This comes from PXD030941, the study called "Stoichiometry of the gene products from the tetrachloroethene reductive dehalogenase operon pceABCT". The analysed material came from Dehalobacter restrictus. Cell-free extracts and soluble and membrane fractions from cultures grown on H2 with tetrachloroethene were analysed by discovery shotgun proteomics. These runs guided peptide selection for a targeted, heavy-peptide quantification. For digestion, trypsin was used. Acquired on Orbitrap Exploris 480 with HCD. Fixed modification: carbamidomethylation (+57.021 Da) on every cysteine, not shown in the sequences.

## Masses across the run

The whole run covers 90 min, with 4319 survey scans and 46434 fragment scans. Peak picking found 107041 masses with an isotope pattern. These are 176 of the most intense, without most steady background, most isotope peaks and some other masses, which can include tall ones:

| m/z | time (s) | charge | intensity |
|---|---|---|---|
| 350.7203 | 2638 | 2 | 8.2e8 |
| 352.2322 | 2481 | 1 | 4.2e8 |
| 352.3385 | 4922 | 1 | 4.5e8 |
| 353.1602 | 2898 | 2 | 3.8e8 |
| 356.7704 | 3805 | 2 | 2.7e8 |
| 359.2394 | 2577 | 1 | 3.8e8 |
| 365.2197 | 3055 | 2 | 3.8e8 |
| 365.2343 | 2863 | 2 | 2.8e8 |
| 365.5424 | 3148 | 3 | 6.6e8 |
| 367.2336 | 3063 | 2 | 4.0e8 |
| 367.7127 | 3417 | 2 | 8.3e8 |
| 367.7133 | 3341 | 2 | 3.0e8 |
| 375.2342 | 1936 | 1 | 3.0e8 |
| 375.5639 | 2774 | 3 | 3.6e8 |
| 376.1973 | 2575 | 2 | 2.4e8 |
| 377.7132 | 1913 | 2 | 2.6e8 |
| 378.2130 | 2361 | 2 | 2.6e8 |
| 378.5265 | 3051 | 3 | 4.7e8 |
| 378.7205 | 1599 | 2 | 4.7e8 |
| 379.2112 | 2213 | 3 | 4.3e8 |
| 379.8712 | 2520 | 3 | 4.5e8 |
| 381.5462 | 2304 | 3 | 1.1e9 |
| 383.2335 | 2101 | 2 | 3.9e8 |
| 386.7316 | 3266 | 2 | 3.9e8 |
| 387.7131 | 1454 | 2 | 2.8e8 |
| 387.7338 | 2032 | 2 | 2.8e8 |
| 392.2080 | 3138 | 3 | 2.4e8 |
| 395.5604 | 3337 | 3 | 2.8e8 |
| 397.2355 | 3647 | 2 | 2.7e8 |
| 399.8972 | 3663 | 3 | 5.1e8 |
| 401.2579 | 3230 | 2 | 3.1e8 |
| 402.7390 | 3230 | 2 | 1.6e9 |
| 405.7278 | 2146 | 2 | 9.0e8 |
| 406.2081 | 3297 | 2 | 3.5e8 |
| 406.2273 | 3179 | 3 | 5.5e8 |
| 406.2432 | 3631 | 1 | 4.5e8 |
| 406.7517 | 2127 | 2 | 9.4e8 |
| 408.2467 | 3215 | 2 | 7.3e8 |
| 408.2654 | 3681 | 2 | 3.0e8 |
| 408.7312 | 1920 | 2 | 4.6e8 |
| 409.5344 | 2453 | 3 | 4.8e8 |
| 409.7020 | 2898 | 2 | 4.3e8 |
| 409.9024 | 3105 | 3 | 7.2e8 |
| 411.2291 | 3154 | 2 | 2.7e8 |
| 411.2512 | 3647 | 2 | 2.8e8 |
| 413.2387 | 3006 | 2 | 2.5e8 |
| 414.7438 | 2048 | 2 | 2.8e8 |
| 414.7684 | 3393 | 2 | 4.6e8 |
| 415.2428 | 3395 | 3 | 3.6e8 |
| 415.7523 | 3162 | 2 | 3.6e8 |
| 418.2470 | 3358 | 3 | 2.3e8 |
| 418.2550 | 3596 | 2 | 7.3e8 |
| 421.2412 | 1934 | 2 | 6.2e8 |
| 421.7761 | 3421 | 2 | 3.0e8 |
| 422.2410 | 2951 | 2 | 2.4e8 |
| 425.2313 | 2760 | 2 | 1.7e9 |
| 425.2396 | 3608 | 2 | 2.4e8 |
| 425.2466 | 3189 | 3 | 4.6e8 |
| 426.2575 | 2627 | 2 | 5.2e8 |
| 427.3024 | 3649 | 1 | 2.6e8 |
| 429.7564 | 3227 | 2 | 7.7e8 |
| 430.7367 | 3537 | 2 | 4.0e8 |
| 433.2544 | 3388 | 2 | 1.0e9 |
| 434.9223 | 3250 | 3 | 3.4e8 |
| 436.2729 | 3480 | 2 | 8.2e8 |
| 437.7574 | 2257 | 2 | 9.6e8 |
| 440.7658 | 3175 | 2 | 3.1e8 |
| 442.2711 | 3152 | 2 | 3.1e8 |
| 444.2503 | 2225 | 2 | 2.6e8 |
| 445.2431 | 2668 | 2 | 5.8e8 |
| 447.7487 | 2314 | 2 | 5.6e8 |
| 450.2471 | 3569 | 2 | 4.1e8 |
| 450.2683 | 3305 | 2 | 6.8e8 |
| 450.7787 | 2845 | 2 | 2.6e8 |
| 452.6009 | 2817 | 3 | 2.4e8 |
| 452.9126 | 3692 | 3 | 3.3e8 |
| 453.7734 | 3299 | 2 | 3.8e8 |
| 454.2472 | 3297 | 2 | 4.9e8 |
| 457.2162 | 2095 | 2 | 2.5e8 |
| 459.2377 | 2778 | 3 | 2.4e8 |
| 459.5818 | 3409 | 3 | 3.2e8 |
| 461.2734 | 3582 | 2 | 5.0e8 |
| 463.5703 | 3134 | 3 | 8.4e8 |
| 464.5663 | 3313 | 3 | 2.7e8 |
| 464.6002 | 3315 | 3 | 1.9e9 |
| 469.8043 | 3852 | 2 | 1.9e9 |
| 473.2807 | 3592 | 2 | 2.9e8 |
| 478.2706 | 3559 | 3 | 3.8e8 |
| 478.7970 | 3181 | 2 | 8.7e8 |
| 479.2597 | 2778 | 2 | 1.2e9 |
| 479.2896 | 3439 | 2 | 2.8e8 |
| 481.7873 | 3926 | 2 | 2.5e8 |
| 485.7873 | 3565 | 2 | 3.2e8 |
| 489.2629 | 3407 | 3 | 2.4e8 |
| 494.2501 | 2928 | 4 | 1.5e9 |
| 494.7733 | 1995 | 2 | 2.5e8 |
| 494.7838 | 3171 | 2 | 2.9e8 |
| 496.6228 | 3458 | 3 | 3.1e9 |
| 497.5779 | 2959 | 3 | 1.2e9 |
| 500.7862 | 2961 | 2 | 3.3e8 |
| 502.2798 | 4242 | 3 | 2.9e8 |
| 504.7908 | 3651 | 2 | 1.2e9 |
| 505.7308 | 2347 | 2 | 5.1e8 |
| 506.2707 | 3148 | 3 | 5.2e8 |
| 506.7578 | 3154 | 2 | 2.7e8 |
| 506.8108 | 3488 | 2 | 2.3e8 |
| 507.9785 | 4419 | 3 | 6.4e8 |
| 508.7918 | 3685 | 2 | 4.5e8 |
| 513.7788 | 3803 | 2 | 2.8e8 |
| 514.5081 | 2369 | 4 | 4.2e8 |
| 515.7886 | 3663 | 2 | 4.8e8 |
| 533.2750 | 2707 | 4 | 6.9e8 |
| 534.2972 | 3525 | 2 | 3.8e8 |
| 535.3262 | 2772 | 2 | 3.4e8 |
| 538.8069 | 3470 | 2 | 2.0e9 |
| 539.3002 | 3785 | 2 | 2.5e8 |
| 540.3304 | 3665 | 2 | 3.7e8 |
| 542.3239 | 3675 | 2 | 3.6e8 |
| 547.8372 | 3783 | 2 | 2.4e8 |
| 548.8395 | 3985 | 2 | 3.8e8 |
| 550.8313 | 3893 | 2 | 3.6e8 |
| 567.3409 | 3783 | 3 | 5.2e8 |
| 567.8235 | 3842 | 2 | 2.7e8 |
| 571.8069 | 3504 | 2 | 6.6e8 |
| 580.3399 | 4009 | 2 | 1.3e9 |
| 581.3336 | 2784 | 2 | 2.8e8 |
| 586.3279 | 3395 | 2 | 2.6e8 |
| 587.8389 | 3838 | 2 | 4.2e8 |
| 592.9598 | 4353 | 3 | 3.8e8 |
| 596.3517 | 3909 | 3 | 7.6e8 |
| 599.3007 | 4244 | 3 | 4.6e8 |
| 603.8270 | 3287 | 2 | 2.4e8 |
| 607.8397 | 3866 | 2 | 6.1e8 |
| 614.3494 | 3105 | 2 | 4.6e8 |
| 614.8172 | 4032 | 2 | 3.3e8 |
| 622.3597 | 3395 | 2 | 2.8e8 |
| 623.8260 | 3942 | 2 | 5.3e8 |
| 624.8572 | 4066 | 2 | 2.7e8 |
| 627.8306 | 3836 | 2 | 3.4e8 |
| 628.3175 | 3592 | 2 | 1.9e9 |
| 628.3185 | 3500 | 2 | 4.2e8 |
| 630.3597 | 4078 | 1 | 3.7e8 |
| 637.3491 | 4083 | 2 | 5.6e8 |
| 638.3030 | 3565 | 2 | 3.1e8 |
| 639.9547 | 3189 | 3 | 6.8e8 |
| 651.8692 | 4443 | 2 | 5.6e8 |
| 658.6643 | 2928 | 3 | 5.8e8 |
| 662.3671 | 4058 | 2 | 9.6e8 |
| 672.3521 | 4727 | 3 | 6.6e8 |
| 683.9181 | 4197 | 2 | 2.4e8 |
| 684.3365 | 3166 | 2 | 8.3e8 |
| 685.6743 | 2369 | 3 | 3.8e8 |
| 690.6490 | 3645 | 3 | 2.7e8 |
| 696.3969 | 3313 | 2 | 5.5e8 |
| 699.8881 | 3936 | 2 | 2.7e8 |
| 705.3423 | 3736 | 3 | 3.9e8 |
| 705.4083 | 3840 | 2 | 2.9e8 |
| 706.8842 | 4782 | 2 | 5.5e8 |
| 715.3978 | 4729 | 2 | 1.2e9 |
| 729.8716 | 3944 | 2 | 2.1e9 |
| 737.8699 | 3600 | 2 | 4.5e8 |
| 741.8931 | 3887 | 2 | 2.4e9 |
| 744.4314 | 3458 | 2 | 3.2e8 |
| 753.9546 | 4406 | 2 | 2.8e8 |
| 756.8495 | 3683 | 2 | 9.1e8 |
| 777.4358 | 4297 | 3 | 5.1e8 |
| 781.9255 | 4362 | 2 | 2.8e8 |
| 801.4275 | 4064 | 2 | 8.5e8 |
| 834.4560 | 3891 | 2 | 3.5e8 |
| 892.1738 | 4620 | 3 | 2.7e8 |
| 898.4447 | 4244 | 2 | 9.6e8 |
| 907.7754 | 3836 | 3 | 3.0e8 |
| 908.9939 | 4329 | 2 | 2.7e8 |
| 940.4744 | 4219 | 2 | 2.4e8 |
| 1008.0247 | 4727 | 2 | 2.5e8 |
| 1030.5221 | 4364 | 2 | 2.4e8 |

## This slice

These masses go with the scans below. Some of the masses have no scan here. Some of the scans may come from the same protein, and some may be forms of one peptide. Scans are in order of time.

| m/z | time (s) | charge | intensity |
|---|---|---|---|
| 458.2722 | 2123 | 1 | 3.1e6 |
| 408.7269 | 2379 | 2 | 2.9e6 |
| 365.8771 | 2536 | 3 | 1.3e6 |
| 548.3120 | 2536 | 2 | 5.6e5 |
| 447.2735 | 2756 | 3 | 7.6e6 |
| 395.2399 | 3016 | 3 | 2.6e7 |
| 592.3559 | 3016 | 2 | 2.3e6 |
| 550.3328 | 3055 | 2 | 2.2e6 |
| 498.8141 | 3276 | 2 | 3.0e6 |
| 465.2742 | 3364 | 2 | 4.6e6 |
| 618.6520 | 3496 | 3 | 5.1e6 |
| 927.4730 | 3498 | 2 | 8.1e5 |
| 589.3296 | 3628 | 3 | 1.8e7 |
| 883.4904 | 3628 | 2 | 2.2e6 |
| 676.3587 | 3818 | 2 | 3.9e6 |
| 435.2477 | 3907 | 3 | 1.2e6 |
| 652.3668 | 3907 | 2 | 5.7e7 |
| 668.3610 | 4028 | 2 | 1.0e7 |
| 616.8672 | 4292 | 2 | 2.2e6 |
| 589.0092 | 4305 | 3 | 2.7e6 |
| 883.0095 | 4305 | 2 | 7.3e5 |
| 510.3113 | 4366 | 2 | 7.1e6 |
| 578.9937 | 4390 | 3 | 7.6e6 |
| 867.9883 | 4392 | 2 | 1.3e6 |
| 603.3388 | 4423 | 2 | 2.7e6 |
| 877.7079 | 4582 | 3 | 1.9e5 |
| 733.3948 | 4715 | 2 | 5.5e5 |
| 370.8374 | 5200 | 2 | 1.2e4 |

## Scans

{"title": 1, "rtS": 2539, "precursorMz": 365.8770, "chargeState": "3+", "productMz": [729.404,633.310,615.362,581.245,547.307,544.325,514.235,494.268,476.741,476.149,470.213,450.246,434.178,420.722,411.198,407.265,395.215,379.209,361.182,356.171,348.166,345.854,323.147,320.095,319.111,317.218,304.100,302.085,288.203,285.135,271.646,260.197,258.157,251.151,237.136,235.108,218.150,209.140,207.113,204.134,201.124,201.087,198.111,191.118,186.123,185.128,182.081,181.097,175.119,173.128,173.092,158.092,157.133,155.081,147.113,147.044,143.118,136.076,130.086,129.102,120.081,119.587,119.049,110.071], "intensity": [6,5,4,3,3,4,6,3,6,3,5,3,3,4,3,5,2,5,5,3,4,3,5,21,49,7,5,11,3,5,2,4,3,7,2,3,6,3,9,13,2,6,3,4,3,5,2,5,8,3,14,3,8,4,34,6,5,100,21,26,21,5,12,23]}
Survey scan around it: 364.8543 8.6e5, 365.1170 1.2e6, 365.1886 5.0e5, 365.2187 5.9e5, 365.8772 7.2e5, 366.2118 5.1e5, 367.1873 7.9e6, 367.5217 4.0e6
Peak identities:
147.113	y1 +K
204.134	y2 +G
317.218	y3 +I
251.151	b2 +LH
379.209	b3 +Q
450.246	b4 +A
129.102	y1-18
130.086	y1-17
186.123	y2-18
110.071	immonium H
Proposed peptide: LHQAESLIGK, probability 0.99
Protein: Alpha/beta fold hydrolase (GQ588_14060, A0A857DLJ6)
Apparently also in the isolation window: YAENAHFIK, charge 3, m/z 364.85; its peaks: b2 235.108, y2 260.197, y3 407.265, y4 544.325, y5 615.362, y6 729.404

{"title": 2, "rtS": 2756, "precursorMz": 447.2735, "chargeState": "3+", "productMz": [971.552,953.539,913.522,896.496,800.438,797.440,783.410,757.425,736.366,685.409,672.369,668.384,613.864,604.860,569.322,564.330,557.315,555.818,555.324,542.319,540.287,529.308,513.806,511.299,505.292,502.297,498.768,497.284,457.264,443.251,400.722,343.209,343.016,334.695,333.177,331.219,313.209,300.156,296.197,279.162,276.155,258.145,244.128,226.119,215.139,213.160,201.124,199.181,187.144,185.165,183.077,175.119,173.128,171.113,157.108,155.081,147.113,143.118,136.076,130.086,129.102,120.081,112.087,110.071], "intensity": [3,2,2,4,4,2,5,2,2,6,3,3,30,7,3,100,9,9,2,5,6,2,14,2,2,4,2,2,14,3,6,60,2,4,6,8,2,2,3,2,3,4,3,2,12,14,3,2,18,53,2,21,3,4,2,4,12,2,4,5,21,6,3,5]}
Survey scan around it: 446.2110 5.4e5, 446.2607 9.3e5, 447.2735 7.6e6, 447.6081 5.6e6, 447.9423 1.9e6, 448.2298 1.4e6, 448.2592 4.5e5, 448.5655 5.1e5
Peak identities:
175.119	y1 +R
331.219	y2 +R
557.315	y4 +PE
279.162	y4^2
685.409	y5 +K
343.209	y5^2
800.438	y6 +D
400.722	y6^2
913.522	y7 +L
457.264	y7^2
513.806	y8^2 +L
564.330	y9^2 +T
613.864	y10^2 +V
213.160	b2 +IV
157.108	y1-18
313.209	y2-18
540.287	y4-17
668.384	y5-17
334.695	y5-17^2
783.410	y6-17
896.496	y7-17
555.324	y9-18^2
555.818	y9-17^2
604.860	y10-18^2
296.197	b3-18
185.165	a2
173.128	int VT-28
187.144	int TL-28
201.124	int VT
215.139	int TL
244.128	int DK
443.251	int TLLD
511.299	int KPER
112.087	immonium R-17
Proposed peptide: IVTLLDKPERR, probability 0.99
Protein: Hypoxanthine phosphoribosyltransferase (hpt, A0A857DIX6)

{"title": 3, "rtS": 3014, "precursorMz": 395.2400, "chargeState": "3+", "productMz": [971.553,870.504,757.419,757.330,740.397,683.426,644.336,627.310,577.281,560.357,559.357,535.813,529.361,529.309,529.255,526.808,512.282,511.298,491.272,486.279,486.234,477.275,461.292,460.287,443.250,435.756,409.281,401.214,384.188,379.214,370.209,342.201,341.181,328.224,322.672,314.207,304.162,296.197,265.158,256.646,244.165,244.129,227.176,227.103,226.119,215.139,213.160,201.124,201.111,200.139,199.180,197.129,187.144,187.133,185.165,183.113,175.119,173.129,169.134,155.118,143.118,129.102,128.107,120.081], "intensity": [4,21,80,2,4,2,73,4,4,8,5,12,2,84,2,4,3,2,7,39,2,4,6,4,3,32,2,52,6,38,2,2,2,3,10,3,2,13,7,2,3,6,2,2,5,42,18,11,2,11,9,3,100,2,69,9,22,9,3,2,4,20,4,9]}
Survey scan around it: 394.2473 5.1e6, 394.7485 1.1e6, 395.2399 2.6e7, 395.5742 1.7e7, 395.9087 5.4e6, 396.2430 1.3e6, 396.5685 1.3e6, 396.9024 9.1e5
Against scan 2, the neutral mass is about 156.10 Da lighter. Shared peaks include that scan's b2 and y1. Shifted by that mass, divided by the ion's charge: scan 2's y4 to 401.214 (y3 here), y4^2 to 201.111 (y3^2 here), y5 to 529.309 (y4 here), y5^2 to 265.158 (y4^2 here), y6 to 644.336 (y5 here).
Peak identities:
175.119	y1 +R
304.162	y2 +E
401.214	y3 +P
201.111	y3^2
529.309	y4 +K
265.158	y4^2
644.336	y5 +D
322.672	y5^2
757.419	y6 +L
379.214	y6^2
870.504	y7 +L
435.756	y7^2
971.553	y8 +T
486.279	y8^2
535.813	y9^2 +V
213.160	b2 +IV
314.207	b3 +T
384.188	y3-17
511.298	y4-18
512.282	y4-17
256.646	y4-17^2
627.310	y5-17
740.397	y6-17
370.209	y6-18^2
477.275	y8-18^2
526.808	y9-18^2
296.197	b3-18
409.281	b4-18
185.165	a2
173.129	int VT-28
183.113	int VT-18
187.144	int TL-28
197.129	int TL-18
199.180	int LL-28
201.124	int VT
215.139	int TL
227.103	int PE
227.176	int LL
244.129	int DK
328.224	int TLL
341.181	int DKP
342.201	int LLD
443.250	int TLLD
Proposed peptide: IVTLLDKPER, probability 0.99
Protein: Hypoxanthine phosphoribosyltransferase (hpt, A0A857DIX6)

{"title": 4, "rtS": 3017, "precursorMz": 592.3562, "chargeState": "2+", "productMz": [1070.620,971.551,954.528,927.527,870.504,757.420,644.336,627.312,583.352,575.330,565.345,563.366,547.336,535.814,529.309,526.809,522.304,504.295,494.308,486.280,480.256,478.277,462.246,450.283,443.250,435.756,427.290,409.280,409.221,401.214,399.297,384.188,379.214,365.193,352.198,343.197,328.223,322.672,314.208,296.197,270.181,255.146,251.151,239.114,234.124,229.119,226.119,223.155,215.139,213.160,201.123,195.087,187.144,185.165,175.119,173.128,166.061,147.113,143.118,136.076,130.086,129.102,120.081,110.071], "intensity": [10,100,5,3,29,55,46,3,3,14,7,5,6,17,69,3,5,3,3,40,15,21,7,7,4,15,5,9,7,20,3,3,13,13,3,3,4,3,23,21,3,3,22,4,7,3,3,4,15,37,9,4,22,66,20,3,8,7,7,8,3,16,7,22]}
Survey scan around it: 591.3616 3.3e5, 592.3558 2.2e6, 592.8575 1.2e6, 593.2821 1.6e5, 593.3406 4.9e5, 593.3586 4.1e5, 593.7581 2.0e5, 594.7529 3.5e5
The same neutral mass as scan 3, at another charge and at about the same time. Shared peaks include that scan's y5^2, y6, y6^2, y7, y7^2, y8, y8^2 and y9^2.
Peak identities:
175.119	y1 +R
401.214	y3 +PE
529.309	y4 +K
644.336	y5 +D
322.672	y5^2
757.420	y6 +L
379.214	y6^2
870.504	y7 +L
435.756	y7^2
971.551	y8 +T
486.280	y8^2
1070.620	y9 +V
535.814	y9^2
213.160	b2 +IV
314.208	b3 +T
427.290	b4 +L
384.188	y3-17
627.312	y5-17
954.528	y8-17
526.809	y9-18^2
296.197	b3-18
409.280	b4-18
185.165	a2
399.297	a4
583.352	prec-18^2
173.128	int VT-28
187.144	int TL-28
201.123	int VT
215.139	int TL
229.119	int LD
328.223	int TLL
443.250	int TLLD
Proposed peptide: IVTLLDKPER, probability 0.99
Protein: Hypoxanthine phosphoribosyltransferase (hpt, A0A857DIX6)

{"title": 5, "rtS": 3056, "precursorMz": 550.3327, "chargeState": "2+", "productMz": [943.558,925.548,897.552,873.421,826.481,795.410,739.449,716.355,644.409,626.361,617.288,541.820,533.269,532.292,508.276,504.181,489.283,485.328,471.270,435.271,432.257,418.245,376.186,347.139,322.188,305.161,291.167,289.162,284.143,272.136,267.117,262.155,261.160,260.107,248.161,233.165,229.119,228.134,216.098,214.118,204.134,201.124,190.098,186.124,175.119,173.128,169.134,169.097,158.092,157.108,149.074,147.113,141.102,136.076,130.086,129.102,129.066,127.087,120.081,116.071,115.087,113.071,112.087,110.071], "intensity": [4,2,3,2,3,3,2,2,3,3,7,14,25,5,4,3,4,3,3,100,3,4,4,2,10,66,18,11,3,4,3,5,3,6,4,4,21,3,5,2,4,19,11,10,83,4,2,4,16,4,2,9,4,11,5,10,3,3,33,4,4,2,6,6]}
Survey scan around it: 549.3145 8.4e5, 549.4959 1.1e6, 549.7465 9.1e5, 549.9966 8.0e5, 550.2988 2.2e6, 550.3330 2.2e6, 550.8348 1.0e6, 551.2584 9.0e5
Peak identities:
175.119	y1 +R
644.409	y6
943.558	y9 +AVE
626.361	b6
739.449	b7 +L
826.481	b8 +S
925.548	b9 +V
157.108	y1-18
158.092	y1-17
897.552	a9
541.820	prec-17^2
112.087	immonium R-17
Proposed peptide: RAVEGLLSVR, probability 0.99
Protein: ParB/RepB/Spo0J family partition protein (GQ588_14810, A0A857DLY3)

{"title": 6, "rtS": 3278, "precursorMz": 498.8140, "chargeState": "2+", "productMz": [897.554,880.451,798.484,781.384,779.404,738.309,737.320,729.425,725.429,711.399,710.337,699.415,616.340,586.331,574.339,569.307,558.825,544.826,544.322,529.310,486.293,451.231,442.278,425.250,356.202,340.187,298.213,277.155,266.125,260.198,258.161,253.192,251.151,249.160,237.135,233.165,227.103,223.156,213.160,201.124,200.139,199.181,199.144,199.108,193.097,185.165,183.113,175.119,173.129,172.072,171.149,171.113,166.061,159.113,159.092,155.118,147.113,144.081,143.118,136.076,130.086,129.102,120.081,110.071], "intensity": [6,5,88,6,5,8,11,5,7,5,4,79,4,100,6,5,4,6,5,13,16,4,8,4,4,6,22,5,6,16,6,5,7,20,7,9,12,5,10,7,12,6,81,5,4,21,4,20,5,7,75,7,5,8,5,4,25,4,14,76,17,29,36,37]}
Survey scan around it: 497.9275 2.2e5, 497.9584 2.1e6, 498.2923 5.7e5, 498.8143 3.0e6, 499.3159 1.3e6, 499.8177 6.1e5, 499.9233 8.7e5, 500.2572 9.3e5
Peak identities:
175.119	y1 +R
442.278	y4 +GPI
529.310	y5 +S
586.331	y6 +G
699.415	y7 +L
798.484	y8 +V
897.554	y9 +V
199.144	b2 +VV
298.213	b3 +V
425.250	y4-17
569.307	y6-17
171.149	a2
143.118	int LG-28
171.113	int LG
185.165	int VL-28
213.160	int VL
Proposed peptide: VVVLGSGPIR, probability 0.99

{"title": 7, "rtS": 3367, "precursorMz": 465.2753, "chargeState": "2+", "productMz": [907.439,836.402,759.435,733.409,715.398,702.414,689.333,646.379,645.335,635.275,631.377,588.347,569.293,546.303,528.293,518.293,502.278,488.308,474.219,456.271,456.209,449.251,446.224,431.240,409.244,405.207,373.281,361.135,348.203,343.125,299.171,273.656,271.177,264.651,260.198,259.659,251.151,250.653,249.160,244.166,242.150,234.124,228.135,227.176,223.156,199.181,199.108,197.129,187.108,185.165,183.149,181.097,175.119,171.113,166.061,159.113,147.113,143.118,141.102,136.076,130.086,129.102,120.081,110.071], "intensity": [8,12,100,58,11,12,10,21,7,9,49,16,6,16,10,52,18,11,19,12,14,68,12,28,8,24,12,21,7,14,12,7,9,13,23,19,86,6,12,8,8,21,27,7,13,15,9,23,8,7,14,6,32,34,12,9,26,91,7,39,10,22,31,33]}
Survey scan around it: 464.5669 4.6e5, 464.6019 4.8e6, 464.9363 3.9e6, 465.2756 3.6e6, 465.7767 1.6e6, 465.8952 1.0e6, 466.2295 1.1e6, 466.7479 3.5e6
Peak identities:
175.119	y1 +R
405.207	y3 +TE
518.293	y4 +I
631.377	y5 +L
702.414	y6 +A
759.435	y7 +G
171.113	b2 +GL
228.135	b3 +G
299.171	b4 +A
143.118	a2
271.177	a4
456.271	prec-18^2
242.150	int LGA
Proposed peptide: GLGALITER, probability 0.99
Protein: ParB/RepB/Spo0J family partition protein (GQ588_14810, A0A857DLY3)
Apparently also in the isolation window: LHPTPISGTDLLK, charge 3, m/z 464.60; its peaks: y1 147.113, b2 251.151, y2 260.198, b3 348.203, y3 373.281, b4 449.251, y4 488.308, b5 546.303, y6 646.379, y7 733.409

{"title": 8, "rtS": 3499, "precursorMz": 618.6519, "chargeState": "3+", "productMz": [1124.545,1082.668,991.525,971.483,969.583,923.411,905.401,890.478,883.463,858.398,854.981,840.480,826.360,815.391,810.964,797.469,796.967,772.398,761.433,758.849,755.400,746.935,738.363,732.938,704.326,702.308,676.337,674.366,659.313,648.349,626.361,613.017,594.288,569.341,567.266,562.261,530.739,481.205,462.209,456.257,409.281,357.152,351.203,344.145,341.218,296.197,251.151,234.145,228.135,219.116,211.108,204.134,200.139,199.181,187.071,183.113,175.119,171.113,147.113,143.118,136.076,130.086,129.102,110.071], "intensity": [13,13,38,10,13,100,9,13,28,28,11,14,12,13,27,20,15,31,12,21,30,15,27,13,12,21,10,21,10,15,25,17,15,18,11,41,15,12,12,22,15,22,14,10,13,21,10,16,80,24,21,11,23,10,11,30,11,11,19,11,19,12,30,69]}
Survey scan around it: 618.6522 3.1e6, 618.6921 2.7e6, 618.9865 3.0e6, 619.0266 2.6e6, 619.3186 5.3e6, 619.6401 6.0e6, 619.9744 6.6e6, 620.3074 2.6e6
Peak identities:
147.113	y1 +K
204.134	y2 +G
351.203	y3 +F
858.398	y7
971.483	y8 +I
456.257	b4
569.341	b5 +L
626.361	b6 +G
755.400	b7 +E
883.463	b8 +Q
129.102	y1-18
130.086	y1-17
136.076	immonium Y
Proposed peptide: RVAELGEQITNEYFGK, probability 0.99
Protein: Hypoxanthine phosphoribosyltransferase (hpt, A0A857DIX6)

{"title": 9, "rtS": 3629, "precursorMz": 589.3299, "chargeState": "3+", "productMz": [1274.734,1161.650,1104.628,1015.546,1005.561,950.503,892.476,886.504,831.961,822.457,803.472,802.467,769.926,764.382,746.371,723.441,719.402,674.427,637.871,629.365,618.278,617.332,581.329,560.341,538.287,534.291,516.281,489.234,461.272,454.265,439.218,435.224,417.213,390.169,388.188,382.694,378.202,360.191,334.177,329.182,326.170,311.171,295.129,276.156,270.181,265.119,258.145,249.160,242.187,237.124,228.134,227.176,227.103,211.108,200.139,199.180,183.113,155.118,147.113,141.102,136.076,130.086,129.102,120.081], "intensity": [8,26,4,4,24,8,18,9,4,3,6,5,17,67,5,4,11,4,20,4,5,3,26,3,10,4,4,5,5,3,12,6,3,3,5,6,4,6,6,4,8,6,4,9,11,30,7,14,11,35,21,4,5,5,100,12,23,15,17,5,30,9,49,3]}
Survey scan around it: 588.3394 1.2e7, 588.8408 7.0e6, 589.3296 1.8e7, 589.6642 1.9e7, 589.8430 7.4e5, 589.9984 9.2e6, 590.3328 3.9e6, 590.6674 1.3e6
Peak identities:
147.113	y1 +K
276.156	y2 +E
439.218	y3 +Y
538.287	y4 +V
764.382	y6 +PE
382.694	y6^2
892.476	y7 +K
1005.561	y8 +L
1104.628	y9 +V
1161.650	y10 +G
581.329	y10^2
1274.734	y11 +I
637.871	y11^2
719.402	y12^2 +Y
769.926	y13^2 +T
228.134	b2 +NL
329.182	b3 +T
129.102	y1-18
130.086	y1-17
258.145	y2-18
746.371	y6-18
211.108	b2-17
311.171	b3-18
200.139	a2
227.103	int PE
237.124	int TY-28
242.187	int LK
265.119	int TY
270.181	int IGV
326.170	int PEV
334.177	int YIG
360.191	int LTY-18
378.202	int LTY
435.224	int TYIG
454.265	int KPEV
489.234	int PEVY
618.278	int PEVYE
136.076	immonium Y
Proposed peptide: NLTYIGVLKPEVYEK, probability 0.99
Protein: Hypoxanthine phosphoribosyltransferase (hpt, A0A857DIX6)

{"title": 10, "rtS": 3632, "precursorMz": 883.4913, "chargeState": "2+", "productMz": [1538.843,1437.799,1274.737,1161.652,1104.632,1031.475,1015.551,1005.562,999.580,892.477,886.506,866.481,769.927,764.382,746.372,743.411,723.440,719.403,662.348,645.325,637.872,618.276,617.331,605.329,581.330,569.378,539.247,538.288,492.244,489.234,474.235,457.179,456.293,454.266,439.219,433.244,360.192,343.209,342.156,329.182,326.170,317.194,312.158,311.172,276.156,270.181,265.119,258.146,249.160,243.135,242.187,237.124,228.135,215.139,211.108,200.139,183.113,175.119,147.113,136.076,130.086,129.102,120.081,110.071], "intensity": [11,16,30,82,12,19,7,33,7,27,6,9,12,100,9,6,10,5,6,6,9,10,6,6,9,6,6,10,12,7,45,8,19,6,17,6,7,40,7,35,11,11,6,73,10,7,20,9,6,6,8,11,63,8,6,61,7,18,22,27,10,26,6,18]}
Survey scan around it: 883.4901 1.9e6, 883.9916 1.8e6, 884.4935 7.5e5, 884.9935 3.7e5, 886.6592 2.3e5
The same neutral mass as scan 9, at another charge and at about the same time. Recurring here: scan 9's y8, y9, y10, y10^2, y11, y11^2, y12^2 and y13^2.
Peak identities:
147.113	y1 +K
276.156	y2 +E
439.219	y3 +Y
538.288	y4 +V
764.382	y6 +PE
892.477	y7 +K
1005.562	y8 +L
1104.632	y9 +V
1161.652	y10 +G
581.330	y10^2
1274.737	y11 +I
637.872	y11^2
1437.799	y12 +Y
719.403	y12^2
1538.843	y13 +T
769.927	y13^2
228.135	b2 +NL
329.182	b3 +T
492.244	b4 +Y
605.329	b5 +I
662.348	b6 +G
129.102	y1-18
130.086	y1-17
258.146	y2-18
746.372	y6-18
211.108	b2-17
311.172	b3-18
312.158	b3-17
474.235	b4-18
645.325	b6-17
743.411	b7-18
200.139	a2
215.139	int LT
237.124	int TY-28
242.187	int LK
265.119	int TY
270.181	int IGV
326.170	int PEV
433.244	int YIGV
454.266	int KPEV
489.234	int PEVY
618.276	int PEVYE
136.076	immonium Y
Proposed peptide: NLTYIGVLKPEVYEK, probability 0.99
Protein: Hypoxanthine phosphoribosyltransferase (hpt, A0A857DIX6)

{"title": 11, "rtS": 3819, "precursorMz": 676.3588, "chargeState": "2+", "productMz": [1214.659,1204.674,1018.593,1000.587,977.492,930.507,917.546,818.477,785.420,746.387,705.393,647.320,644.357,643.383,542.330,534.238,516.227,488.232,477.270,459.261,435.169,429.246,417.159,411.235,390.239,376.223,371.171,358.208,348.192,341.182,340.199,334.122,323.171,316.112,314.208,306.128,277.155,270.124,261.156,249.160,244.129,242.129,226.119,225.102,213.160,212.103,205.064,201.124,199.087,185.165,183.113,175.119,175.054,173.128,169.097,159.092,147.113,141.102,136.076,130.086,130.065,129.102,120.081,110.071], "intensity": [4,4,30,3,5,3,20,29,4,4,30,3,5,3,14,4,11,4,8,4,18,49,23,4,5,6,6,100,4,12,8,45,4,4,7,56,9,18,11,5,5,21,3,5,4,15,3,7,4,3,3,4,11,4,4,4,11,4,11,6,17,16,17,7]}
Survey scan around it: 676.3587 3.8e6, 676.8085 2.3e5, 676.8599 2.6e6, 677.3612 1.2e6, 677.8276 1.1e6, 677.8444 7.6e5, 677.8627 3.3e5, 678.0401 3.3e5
Peak identities:
147.113	y1 +K
261.156	y2 +N
358.208	y3 +P
429.246	y4 +A
542.330	y5 +I
705.393	y6 +Y
818.477	y7 +I
917.546	y8 +V
1018.593	y9 +T
1204.674	y10 +W
334.122	b2 +M[Oxidation]W
435.169	b3 +T
534.238	b4 +V
647.320	b5 +I
129.102	y1-18
130.086	y1-17
244.129	y2-17
340.199	y3-18
341.182	y3-17
411.235	y4-18
1000.587	y9-18
270.124	b2-64
316.112	b2-18
371.171	b3-64
417.159	b3-18
516.227	b4-18
746.387	b6-64
930.507	b8-64
306.128	a2
644.357	prec-64^2
141.102	int AP-28
169.097	int AP
173.128	int TV-28
183.113	int TV-18
185.165	int VI-28
201.124	int TV
212.103	int PN
213.160	int VI
249.160	int IY-28
277.155	int IY
314.208	int TVI
348.192	int YIA
376.223	int VIY
390.239	int IYI
477.270	int TVIY
136.076	immonium Y
159.092	immonium W
Proposed peptide: M[Oxidation]WTVIYIAPNK, probability 0.99
Protein: Glutamate decarboxylase (GQ588_09255, A0A857DIP3)

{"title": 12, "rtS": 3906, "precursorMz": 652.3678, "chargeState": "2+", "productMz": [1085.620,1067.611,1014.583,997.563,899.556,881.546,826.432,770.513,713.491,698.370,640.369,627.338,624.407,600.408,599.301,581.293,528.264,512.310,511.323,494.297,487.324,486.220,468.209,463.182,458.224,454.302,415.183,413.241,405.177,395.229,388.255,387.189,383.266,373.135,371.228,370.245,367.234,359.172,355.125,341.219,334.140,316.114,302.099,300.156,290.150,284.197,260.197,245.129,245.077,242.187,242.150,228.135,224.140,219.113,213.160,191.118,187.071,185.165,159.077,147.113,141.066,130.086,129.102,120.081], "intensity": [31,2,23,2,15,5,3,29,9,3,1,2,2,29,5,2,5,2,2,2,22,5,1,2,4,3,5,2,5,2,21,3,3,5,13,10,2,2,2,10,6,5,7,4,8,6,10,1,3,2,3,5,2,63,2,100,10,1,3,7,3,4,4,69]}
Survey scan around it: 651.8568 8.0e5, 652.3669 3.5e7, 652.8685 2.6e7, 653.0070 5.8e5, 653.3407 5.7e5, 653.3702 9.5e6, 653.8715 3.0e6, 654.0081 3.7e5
Peak identities:
147.113	y1 +K
260.197	y2 +L
388.255	y3 +Q
487.324	y4 +V
600.408	y5 +L
713.491	y6 +I
770.513	y7 +G
899.556	y8 +E
1014.583	y9 +D
1085.620	y10 +A
219.113	b2 +AF
290.150	b3 +A
405.177	b4 +D
129.102	y1-18
130.086	y1-17
242.187	y2-18
370.245	y3-18
371.228	y3-17
881.546	y8-18
997.563	y9-17
1067.611	y10-18
191.118	a2
159.077	int AD-28
185.165	int LV-28
187.071	int AD
213.160	int LV
228.135	int VQ
242.150	int QL
245.077	int DE
284.197	int GIL
300.156	int EGI
302.099	int DEG
316.114	int ADE
334.140	int FAD
341.219	int LVQ
373.135	int ADEG
383.266	int GILV
413.241	int EGIL
415.183	int DEGI
454.302	int ILVQ
463.182	int FADE
120.081	immonium F
Proposed peptide: AFADEGILVQLK, probability 0.99
Protein: Glutamate decarboxylase (GQ588_09255, A0A857DIP3)

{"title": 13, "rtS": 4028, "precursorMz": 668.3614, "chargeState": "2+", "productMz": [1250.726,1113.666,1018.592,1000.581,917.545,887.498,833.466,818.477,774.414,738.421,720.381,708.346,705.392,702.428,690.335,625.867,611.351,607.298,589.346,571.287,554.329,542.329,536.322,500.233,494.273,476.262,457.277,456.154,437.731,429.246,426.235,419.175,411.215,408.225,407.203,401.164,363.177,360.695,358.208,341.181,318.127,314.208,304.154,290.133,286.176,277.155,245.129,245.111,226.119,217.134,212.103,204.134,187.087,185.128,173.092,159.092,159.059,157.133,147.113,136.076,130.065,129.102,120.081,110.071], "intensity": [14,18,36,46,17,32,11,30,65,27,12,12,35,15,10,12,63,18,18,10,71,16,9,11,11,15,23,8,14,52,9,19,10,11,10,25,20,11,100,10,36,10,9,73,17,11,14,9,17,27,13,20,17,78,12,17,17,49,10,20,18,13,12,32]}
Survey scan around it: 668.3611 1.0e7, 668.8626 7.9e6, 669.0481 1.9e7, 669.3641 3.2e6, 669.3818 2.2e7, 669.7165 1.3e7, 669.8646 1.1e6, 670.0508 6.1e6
Compared with scan 11, this peptide measures about 15.99 Da lighter. The peaks in common include that scan's y1, y3, y4, y5, y6, y7, y8 and y9. Shifted by that mass: scan 11's b2 to 318.127, b3 to 419.175.
Peak identities:
147.113	y1 +K
358.208	y3 +PN
429.246	y4 +A
542.329	y5 +I
705.392	y6 +Y
818.477	y7 +I
917.545	y8 +V
1018.592	y9 +T
318.127	b2 +MW
419.175	b3 +T
129.102	y1-18
341.181	y3-17
1000.581	y9-18
401.164	b3-18
500.233	b4-18
290.133	a2
314.208	int TVI
136.076	immonium Y
159.092	immonium W
Proposed peptide: MWTVIYIAPNK, probability 0.99
Protein: Glutamate decarboxylase (GQ588_09255, A0A857DIP3)
Apparently also in the isolation window: LATPFPQHILIYGPPGVGK, charge 3, m/z 669.05; its peaks: b2 185.128, y2 204.134, b3 286.176, y5 457.277, y6 554.329, y7 611.351, y8 774.414, y9 887.498, y11 1113.666, y12 1250.726

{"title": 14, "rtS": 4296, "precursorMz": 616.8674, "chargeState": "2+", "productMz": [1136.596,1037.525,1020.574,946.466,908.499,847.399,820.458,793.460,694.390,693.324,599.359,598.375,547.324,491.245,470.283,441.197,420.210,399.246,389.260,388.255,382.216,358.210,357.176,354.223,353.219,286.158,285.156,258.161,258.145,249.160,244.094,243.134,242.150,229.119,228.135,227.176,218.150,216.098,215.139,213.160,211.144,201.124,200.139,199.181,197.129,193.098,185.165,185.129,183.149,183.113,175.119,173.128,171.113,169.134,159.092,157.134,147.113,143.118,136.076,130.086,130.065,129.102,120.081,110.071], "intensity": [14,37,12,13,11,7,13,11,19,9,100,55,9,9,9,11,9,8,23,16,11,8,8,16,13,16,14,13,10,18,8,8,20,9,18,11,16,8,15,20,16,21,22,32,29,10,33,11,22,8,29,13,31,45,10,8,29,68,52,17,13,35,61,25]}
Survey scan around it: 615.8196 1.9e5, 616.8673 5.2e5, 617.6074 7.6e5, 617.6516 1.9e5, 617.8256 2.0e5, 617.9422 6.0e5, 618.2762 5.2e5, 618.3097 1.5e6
Peak identities:
147.113	y1 +K
388.255	y3 +QL
820.458	y7
1020.574	y9 +SL
213.160	b2 +VL
129.102	y1-18
130.086	y1-17
185.165	a2
120.081	immonium F
Proposed peptide: VLSLGEVFQLK, probability 0.99
Protein: Helix-turn-helix domain-containing protein (GQ588_08690, A0A857DIS4)

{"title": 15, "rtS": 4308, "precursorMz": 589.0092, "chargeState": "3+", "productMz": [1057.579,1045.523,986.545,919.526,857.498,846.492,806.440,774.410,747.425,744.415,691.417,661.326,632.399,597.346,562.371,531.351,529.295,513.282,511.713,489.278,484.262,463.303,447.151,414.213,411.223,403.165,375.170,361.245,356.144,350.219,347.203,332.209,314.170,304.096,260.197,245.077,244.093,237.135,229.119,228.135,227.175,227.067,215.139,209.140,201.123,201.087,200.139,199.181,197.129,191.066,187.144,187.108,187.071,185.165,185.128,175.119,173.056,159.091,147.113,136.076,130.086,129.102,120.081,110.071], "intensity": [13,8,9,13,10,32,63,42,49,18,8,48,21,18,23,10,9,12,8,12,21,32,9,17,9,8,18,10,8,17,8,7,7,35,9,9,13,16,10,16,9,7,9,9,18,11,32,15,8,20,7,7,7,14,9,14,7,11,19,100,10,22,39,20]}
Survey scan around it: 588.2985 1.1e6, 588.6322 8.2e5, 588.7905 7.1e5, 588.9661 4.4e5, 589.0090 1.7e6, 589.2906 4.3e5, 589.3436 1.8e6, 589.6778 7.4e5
Peak identities:
147.113	y1 +K
260.197	y2 +L
361.245	y3 +T
531.351	y5 +GL
632.399	y6 +T
747.425	y7 +D
846.492	y8 +V
237.135	b2 +HV
350.219	b3 +L
463.303	b4 +I
562.371	b5 +V
691.417	b6 +E
806.440	b7 +D
919.526	b8 +I
129.102	y1-18
130.086	y1-17
1057.579	y10-17
529.295	y10-17^2
332.209	b3-18
744.415	b14-18^2
209.140	a2
110.071	immonium H
Proposed peptide: HVLIVEDIVDTGLTLK, probability 0.99
Protein: Hypoxanthine phosphoribosyltransferase (hpt, A0A857DIX6)
Apparently also in the isolation window: EGYDQIAELFLHTAR, charge 3, m/z 588.30; its peaks: y1 175.119, b2 187.071, y3 347.203, y4 484.262, y5 597.346, y7 857.498, y8 986.545

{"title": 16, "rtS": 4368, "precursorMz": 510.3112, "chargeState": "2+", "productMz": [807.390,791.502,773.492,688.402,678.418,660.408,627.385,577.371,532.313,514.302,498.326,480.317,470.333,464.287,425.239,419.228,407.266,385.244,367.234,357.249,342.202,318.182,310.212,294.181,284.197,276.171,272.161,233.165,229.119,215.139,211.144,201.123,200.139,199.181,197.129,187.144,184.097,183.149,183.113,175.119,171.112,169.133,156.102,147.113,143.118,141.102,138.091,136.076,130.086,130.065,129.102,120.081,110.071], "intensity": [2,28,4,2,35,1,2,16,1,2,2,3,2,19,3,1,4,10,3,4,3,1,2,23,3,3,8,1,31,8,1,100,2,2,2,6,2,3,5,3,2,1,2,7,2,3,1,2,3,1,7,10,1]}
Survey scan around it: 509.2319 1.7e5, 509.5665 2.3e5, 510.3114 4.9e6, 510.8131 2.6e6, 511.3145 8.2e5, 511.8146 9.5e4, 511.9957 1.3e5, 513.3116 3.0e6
Peak identities:
147.113	y1 +K
294.181	y2 +F
407.266	y3 +I
464.287	y4 +G
577.371	y5 +I
678.418	y6 +T
791.502	y7 +L
229.119	b2 +DL
342.202	b3 +L
129.102	y1-18
130.086	y1-17
276.171	y2-18
660.408	y6-18
773.492	y7-18
425.239	b4-18
201.123	a2
143.118	int IG-28
171.112	int IG
187.144	int LT-28
197.129	int LT-18
215.139	int LT
272.161	int TIG
284.197	int IGI
318.182	int GIF
385.244	int LTIG
120.081	immonium F
Proposed peptide: DLLTIGIFK, probability 0.99
Protein: Hypoxanthine phosphoribosyltransferase (hpt, A0A857DIX6)

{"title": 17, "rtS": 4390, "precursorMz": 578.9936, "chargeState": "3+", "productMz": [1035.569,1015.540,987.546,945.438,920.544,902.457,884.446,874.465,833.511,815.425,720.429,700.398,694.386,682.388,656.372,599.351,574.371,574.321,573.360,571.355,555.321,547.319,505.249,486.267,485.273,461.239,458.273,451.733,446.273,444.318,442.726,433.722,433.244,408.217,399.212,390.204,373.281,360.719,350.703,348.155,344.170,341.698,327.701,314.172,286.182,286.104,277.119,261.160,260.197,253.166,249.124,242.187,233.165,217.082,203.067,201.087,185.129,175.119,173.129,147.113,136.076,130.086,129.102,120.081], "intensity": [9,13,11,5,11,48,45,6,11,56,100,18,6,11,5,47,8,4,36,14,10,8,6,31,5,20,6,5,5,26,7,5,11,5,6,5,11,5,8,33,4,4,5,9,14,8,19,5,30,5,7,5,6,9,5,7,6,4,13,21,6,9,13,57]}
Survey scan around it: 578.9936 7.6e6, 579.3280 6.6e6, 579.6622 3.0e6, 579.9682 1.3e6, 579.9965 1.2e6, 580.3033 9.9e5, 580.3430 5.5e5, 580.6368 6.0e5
Peak identities:
147.113	y1 +K
260.197	y2 +L
373.281	y3 +I
444.318	y4 +A
573.360	y5 +E
720.429	y6 +F
360.719	y6^2
833.511	y7 +L
920.544	y8 +S
1035.569	y9 +D
486.267	b4
599.351	b5 +L
700.398	b6 +T
350.703	b6^2
815.425	b7 +D
408.217	b7^2
902.457	b8 +S
451.733	b8^2
1015.540	b9 +L
129.102	y1-18
130.086	y1-17
242.187	y2-18
253.166	b2-17
682.388	b6-18
341.698	b6-18^2
399.212	b7-18^2
884.446	b8-18
442.726	b8-18^2
458.273	a4
571.355	a5
874.465	a8
987.546	a9
185.129	int AI
201.087	int EA
203.067	int DS
217.082	int DT
233.165	int LF-28
249.124	int FE-28
261.160	int LF
277.119	int FE
314.172	int EAI
348.155	int FEA
390.204	int LFE
461.239	int LFEA
120.081	immonium F
Proposed peptide: IRDTLTDSLFEAILK, probability 0.99
Protein: TrpR-like protein YerC/YecD (GQ588_11080, A0A857DKL5)

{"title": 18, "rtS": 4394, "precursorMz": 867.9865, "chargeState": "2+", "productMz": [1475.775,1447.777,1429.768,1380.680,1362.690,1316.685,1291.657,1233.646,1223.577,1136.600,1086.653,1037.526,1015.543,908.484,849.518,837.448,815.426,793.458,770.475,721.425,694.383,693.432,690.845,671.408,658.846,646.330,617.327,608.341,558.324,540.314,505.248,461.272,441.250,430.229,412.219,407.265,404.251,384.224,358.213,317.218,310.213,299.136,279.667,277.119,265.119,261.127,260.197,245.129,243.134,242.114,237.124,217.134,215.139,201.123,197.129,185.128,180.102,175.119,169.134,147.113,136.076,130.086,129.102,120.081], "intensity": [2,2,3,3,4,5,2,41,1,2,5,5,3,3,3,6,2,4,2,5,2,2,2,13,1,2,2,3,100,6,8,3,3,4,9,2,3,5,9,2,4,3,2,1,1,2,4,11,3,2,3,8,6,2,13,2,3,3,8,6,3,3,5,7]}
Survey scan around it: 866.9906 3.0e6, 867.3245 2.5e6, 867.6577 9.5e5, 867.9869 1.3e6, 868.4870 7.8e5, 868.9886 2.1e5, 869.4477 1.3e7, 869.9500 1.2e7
Same neutral mass as scan 17, in a different charge state and at about the same time. The peaks in common include that scan's b7, b9, y1 and y2.
Peak identities:
147.113	y1 +K
260.197	y2 +L
815.426	b7
1015.543	b9 +SL
1291.657	b11 +FE
646.330	b11^2
1362.690	b12 +A
1475.775	b13 +I
129.102	y1-18
130.086	y1-17
1447.777	y13-18
120.081	immonium F
Proposed peptide: IRDTLTDSLFEAILK, probability 0.90
Protein: TrpR-like protein YerC/YecD (GQ588_11080, A0A857DKL5)

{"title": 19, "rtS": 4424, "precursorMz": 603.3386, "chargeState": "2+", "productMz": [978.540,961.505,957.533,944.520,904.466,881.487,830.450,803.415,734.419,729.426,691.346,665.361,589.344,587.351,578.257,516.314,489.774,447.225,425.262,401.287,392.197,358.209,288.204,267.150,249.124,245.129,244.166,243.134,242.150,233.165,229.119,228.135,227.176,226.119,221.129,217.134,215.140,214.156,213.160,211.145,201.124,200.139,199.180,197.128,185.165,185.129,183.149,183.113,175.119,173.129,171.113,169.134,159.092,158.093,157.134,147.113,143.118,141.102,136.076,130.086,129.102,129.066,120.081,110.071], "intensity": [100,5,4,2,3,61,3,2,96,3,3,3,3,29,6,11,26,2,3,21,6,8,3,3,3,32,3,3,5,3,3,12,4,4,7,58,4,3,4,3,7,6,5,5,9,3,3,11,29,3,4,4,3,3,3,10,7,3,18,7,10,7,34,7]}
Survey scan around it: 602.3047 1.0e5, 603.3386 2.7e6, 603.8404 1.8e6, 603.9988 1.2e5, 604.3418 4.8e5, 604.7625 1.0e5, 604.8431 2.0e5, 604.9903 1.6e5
Peak identities:
175.119	y1 +R
288.204	y2 +I
401.287	y3 +L
516.314	y4 +D
587.351	y5 +A
734.419	y6 +F
881.487	y7 +F
978.540	y8 +P
489.774	y8^2
129.066	b2 +GA
228.135	b3 +V
158.093	y1-17
200.139	a3
143.118	int AV-28
169.134	int VP-28
171.113	int AV
197.128	int VP
199.180	int LI-28
201.124	int DL-28
217.134	int PF-28
227.176	int LI
229.119	int DL
245.129	int PF
392.197	int PFF
447.225	int FADL
578.257	int PFFAD
691.346	int PFFADL
120.081	immonium F
Proposed peptide: GAVPFFADLIR, probability 0.99
Protein: Hypoxanthine phosphoribosyltransferase (hpt, A0A857DIX6)

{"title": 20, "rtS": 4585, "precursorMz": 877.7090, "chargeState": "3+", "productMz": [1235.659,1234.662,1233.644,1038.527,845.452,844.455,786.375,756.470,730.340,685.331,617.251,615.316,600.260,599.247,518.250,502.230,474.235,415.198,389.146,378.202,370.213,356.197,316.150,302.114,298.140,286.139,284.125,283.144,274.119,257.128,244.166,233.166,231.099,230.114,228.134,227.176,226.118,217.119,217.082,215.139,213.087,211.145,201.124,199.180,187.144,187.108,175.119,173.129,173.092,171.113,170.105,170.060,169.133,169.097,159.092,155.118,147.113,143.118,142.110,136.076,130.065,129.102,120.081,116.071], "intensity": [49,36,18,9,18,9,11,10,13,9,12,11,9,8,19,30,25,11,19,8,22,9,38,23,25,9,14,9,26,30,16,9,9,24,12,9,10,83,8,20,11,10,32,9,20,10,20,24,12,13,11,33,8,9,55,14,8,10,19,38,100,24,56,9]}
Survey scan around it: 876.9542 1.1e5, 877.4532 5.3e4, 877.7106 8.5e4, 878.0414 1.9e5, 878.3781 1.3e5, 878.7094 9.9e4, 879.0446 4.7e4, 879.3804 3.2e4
Peak identities: -
Proposed peptide: unknown

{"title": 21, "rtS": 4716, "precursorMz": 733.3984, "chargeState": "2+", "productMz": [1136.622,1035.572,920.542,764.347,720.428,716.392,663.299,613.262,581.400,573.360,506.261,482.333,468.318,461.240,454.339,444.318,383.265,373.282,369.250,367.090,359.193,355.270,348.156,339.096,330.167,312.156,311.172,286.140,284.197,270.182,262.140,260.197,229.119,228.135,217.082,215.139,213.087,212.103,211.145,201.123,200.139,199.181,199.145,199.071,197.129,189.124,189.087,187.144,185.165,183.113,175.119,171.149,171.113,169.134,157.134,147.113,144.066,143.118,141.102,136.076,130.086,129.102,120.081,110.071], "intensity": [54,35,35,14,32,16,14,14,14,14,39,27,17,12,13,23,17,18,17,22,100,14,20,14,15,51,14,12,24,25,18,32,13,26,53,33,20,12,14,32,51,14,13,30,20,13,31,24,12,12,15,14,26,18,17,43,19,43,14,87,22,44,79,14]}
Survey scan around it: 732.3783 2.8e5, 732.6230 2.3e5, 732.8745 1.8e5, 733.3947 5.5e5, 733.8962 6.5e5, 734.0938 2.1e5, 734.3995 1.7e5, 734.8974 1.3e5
Against scan 17, the neutral mass is about 269.18 Da lighter. Recurring here: that scan's y1, y2, y3, y4, y5, y6, y8 and y9. Shifted by that mass: scan 17's b5 to 330.167 (b3 here).
Peak identities:
147.113	y1 +K
260.197	y2 +L
373.282	y3 +I
444.318	y4 +A
573.360	y5 +E
720.428	y6 +F
920.542	y8 +SL
1035.572	y9 +D
1136.622	y10 +T
217.082	b2 +DT
330.167	b3 +L
129.102	y1-18
130.086	y1-17
355.270	y3-18
199.071	b2-18
312.156	b3-18
189.087	a2
348.156	int FEA
461.240	int LFEA
120.081	immonium F
Proposed peptide: DTLTDSLFEAILK, probability 0.90
Protein: TrpR-like protein YerC/YecD (GQ588_11080, A0A857DKL5)

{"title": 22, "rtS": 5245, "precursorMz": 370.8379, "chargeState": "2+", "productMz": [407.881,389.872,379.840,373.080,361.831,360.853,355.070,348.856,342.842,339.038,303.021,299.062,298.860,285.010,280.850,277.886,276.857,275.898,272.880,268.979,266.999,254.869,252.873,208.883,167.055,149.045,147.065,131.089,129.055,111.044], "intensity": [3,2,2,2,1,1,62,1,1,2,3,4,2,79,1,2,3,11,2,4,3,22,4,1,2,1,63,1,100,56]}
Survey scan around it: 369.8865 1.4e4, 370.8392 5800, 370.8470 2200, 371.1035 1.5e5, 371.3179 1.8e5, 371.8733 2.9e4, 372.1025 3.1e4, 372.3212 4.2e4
Peak identities: -
Proposed peptide: no confident match

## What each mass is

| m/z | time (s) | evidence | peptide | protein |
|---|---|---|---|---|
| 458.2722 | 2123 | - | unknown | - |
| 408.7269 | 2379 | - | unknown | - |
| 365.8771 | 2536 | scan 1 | LHQAESLIGK | Alpha/beta fold hydrolase (A0A857DLJ6) |
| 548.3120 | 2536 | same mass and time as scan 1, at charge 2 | LHQAESLIGK | Alpha/beta fold hydrolase (A0A857DLJ6) |
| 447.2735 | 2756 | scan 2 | IVTLLDKPERR | hpt |
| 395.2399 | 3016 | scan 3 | IVTLLDKPER | hpt |
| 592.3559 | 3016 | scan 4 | IVTLLDKPER | hpt |
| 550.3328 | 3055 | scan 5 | RAVEGLLSVR | ParB/RepB/Spo0J family partition protein (A0A857DLY3) |
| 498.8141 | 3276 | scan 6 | VVVLGSGPIR | - |
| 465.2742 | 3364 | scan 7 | GLGALITER | ParB/RepB/Spo0J family partition protein (A0A857DLY3) |
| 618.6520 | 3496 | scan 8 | RVAELGEQITNEYFGK | hpt |
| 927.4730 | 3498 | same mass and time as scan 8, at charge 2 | RVAELGEQITNEYFGK | hpt |
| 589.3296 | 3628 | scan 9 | NLTYIGVLKPEVYEK | hpt |
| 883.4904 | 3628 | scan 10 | NLTYIGVLKPEVYEK | hpt |
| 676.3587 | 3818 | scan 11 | M[Oxidation]WTVIYIAPNK | Glutamate decarboxylase (A0A857DIP3) |
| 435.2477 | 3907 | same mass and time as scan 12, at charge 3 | AFADEGILVQLK | Glutamate decarboxylase (A0A857DIP3) |
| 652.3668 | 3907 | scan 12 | AFADEGILVQLK | Glutamate decarboxylase (A0A857DIP3) |
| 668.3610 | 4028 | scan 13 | MWTVIYIAPNK | Glutamate decarboxylase (A0A857DIP3) |
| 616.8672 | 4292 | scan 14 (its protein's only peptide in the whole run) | VLSLGEVFQLK | Helix-turn-helix domain-containing protein (A0A857DIS4) (rests on one peptide) |
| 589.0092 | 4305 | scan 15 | HVLIVEDIVDTGLTLK | hpt |
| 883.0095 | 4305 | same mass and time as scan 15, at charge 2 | HVLIVEDIVDTGLTLK | hpt |
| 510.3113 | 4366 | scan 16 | DLLTIGIFK | hpt |
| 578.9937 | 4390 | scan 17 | IRDTLTDSLFEAILK | TrpR-like protein YerC/YecD (A0A857DKL5) |
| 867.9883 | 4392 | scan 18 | IRDTLTDSLFEAILK | TrpR-like protein YerC/YecD (A0A857DKL5) |
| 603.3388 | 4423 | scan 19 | GAVPFFADLIR | hpt |
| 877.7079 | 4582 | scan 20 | unknown | - |
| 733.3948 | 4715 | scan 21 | DTLTDSLFEAILK | TrpR-like protein YerC/YecD (A0A857DKL5) |
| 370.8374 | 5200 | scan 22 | unknown | - |

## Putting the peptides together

- Scans 2, 3, 4, 8, 9, 10, 15, 16 and 19: 7 peptides of Hypoxanthine phosphoribosyltransferase (hpt, A0A857DIX6). These scans cover residues 18-53, 93-108, 124-134 and 165-179 of its 179 residues.
- Scans 5 and 7: 2 peptides of ParB/RepB/Spo0J family partition protein (GQ588_14810, A0A857DLY3). These scans cover residues 9-17 and 198-207 of its 285 residues.
- Scans 11, 12 and 13: 2 peptides of Glutamate decarboxylase (GQ588_09255, A0A857DIP3). These scans cover residues 1-11 and 20-31 of its 65 residues.
- Scans 17, 18 and 21: 2 peptides of TrpR-like protein YerC/YecD (GQ588_11080, A0A857DKL5). These scans cover residues 7-21 of its 101 residues.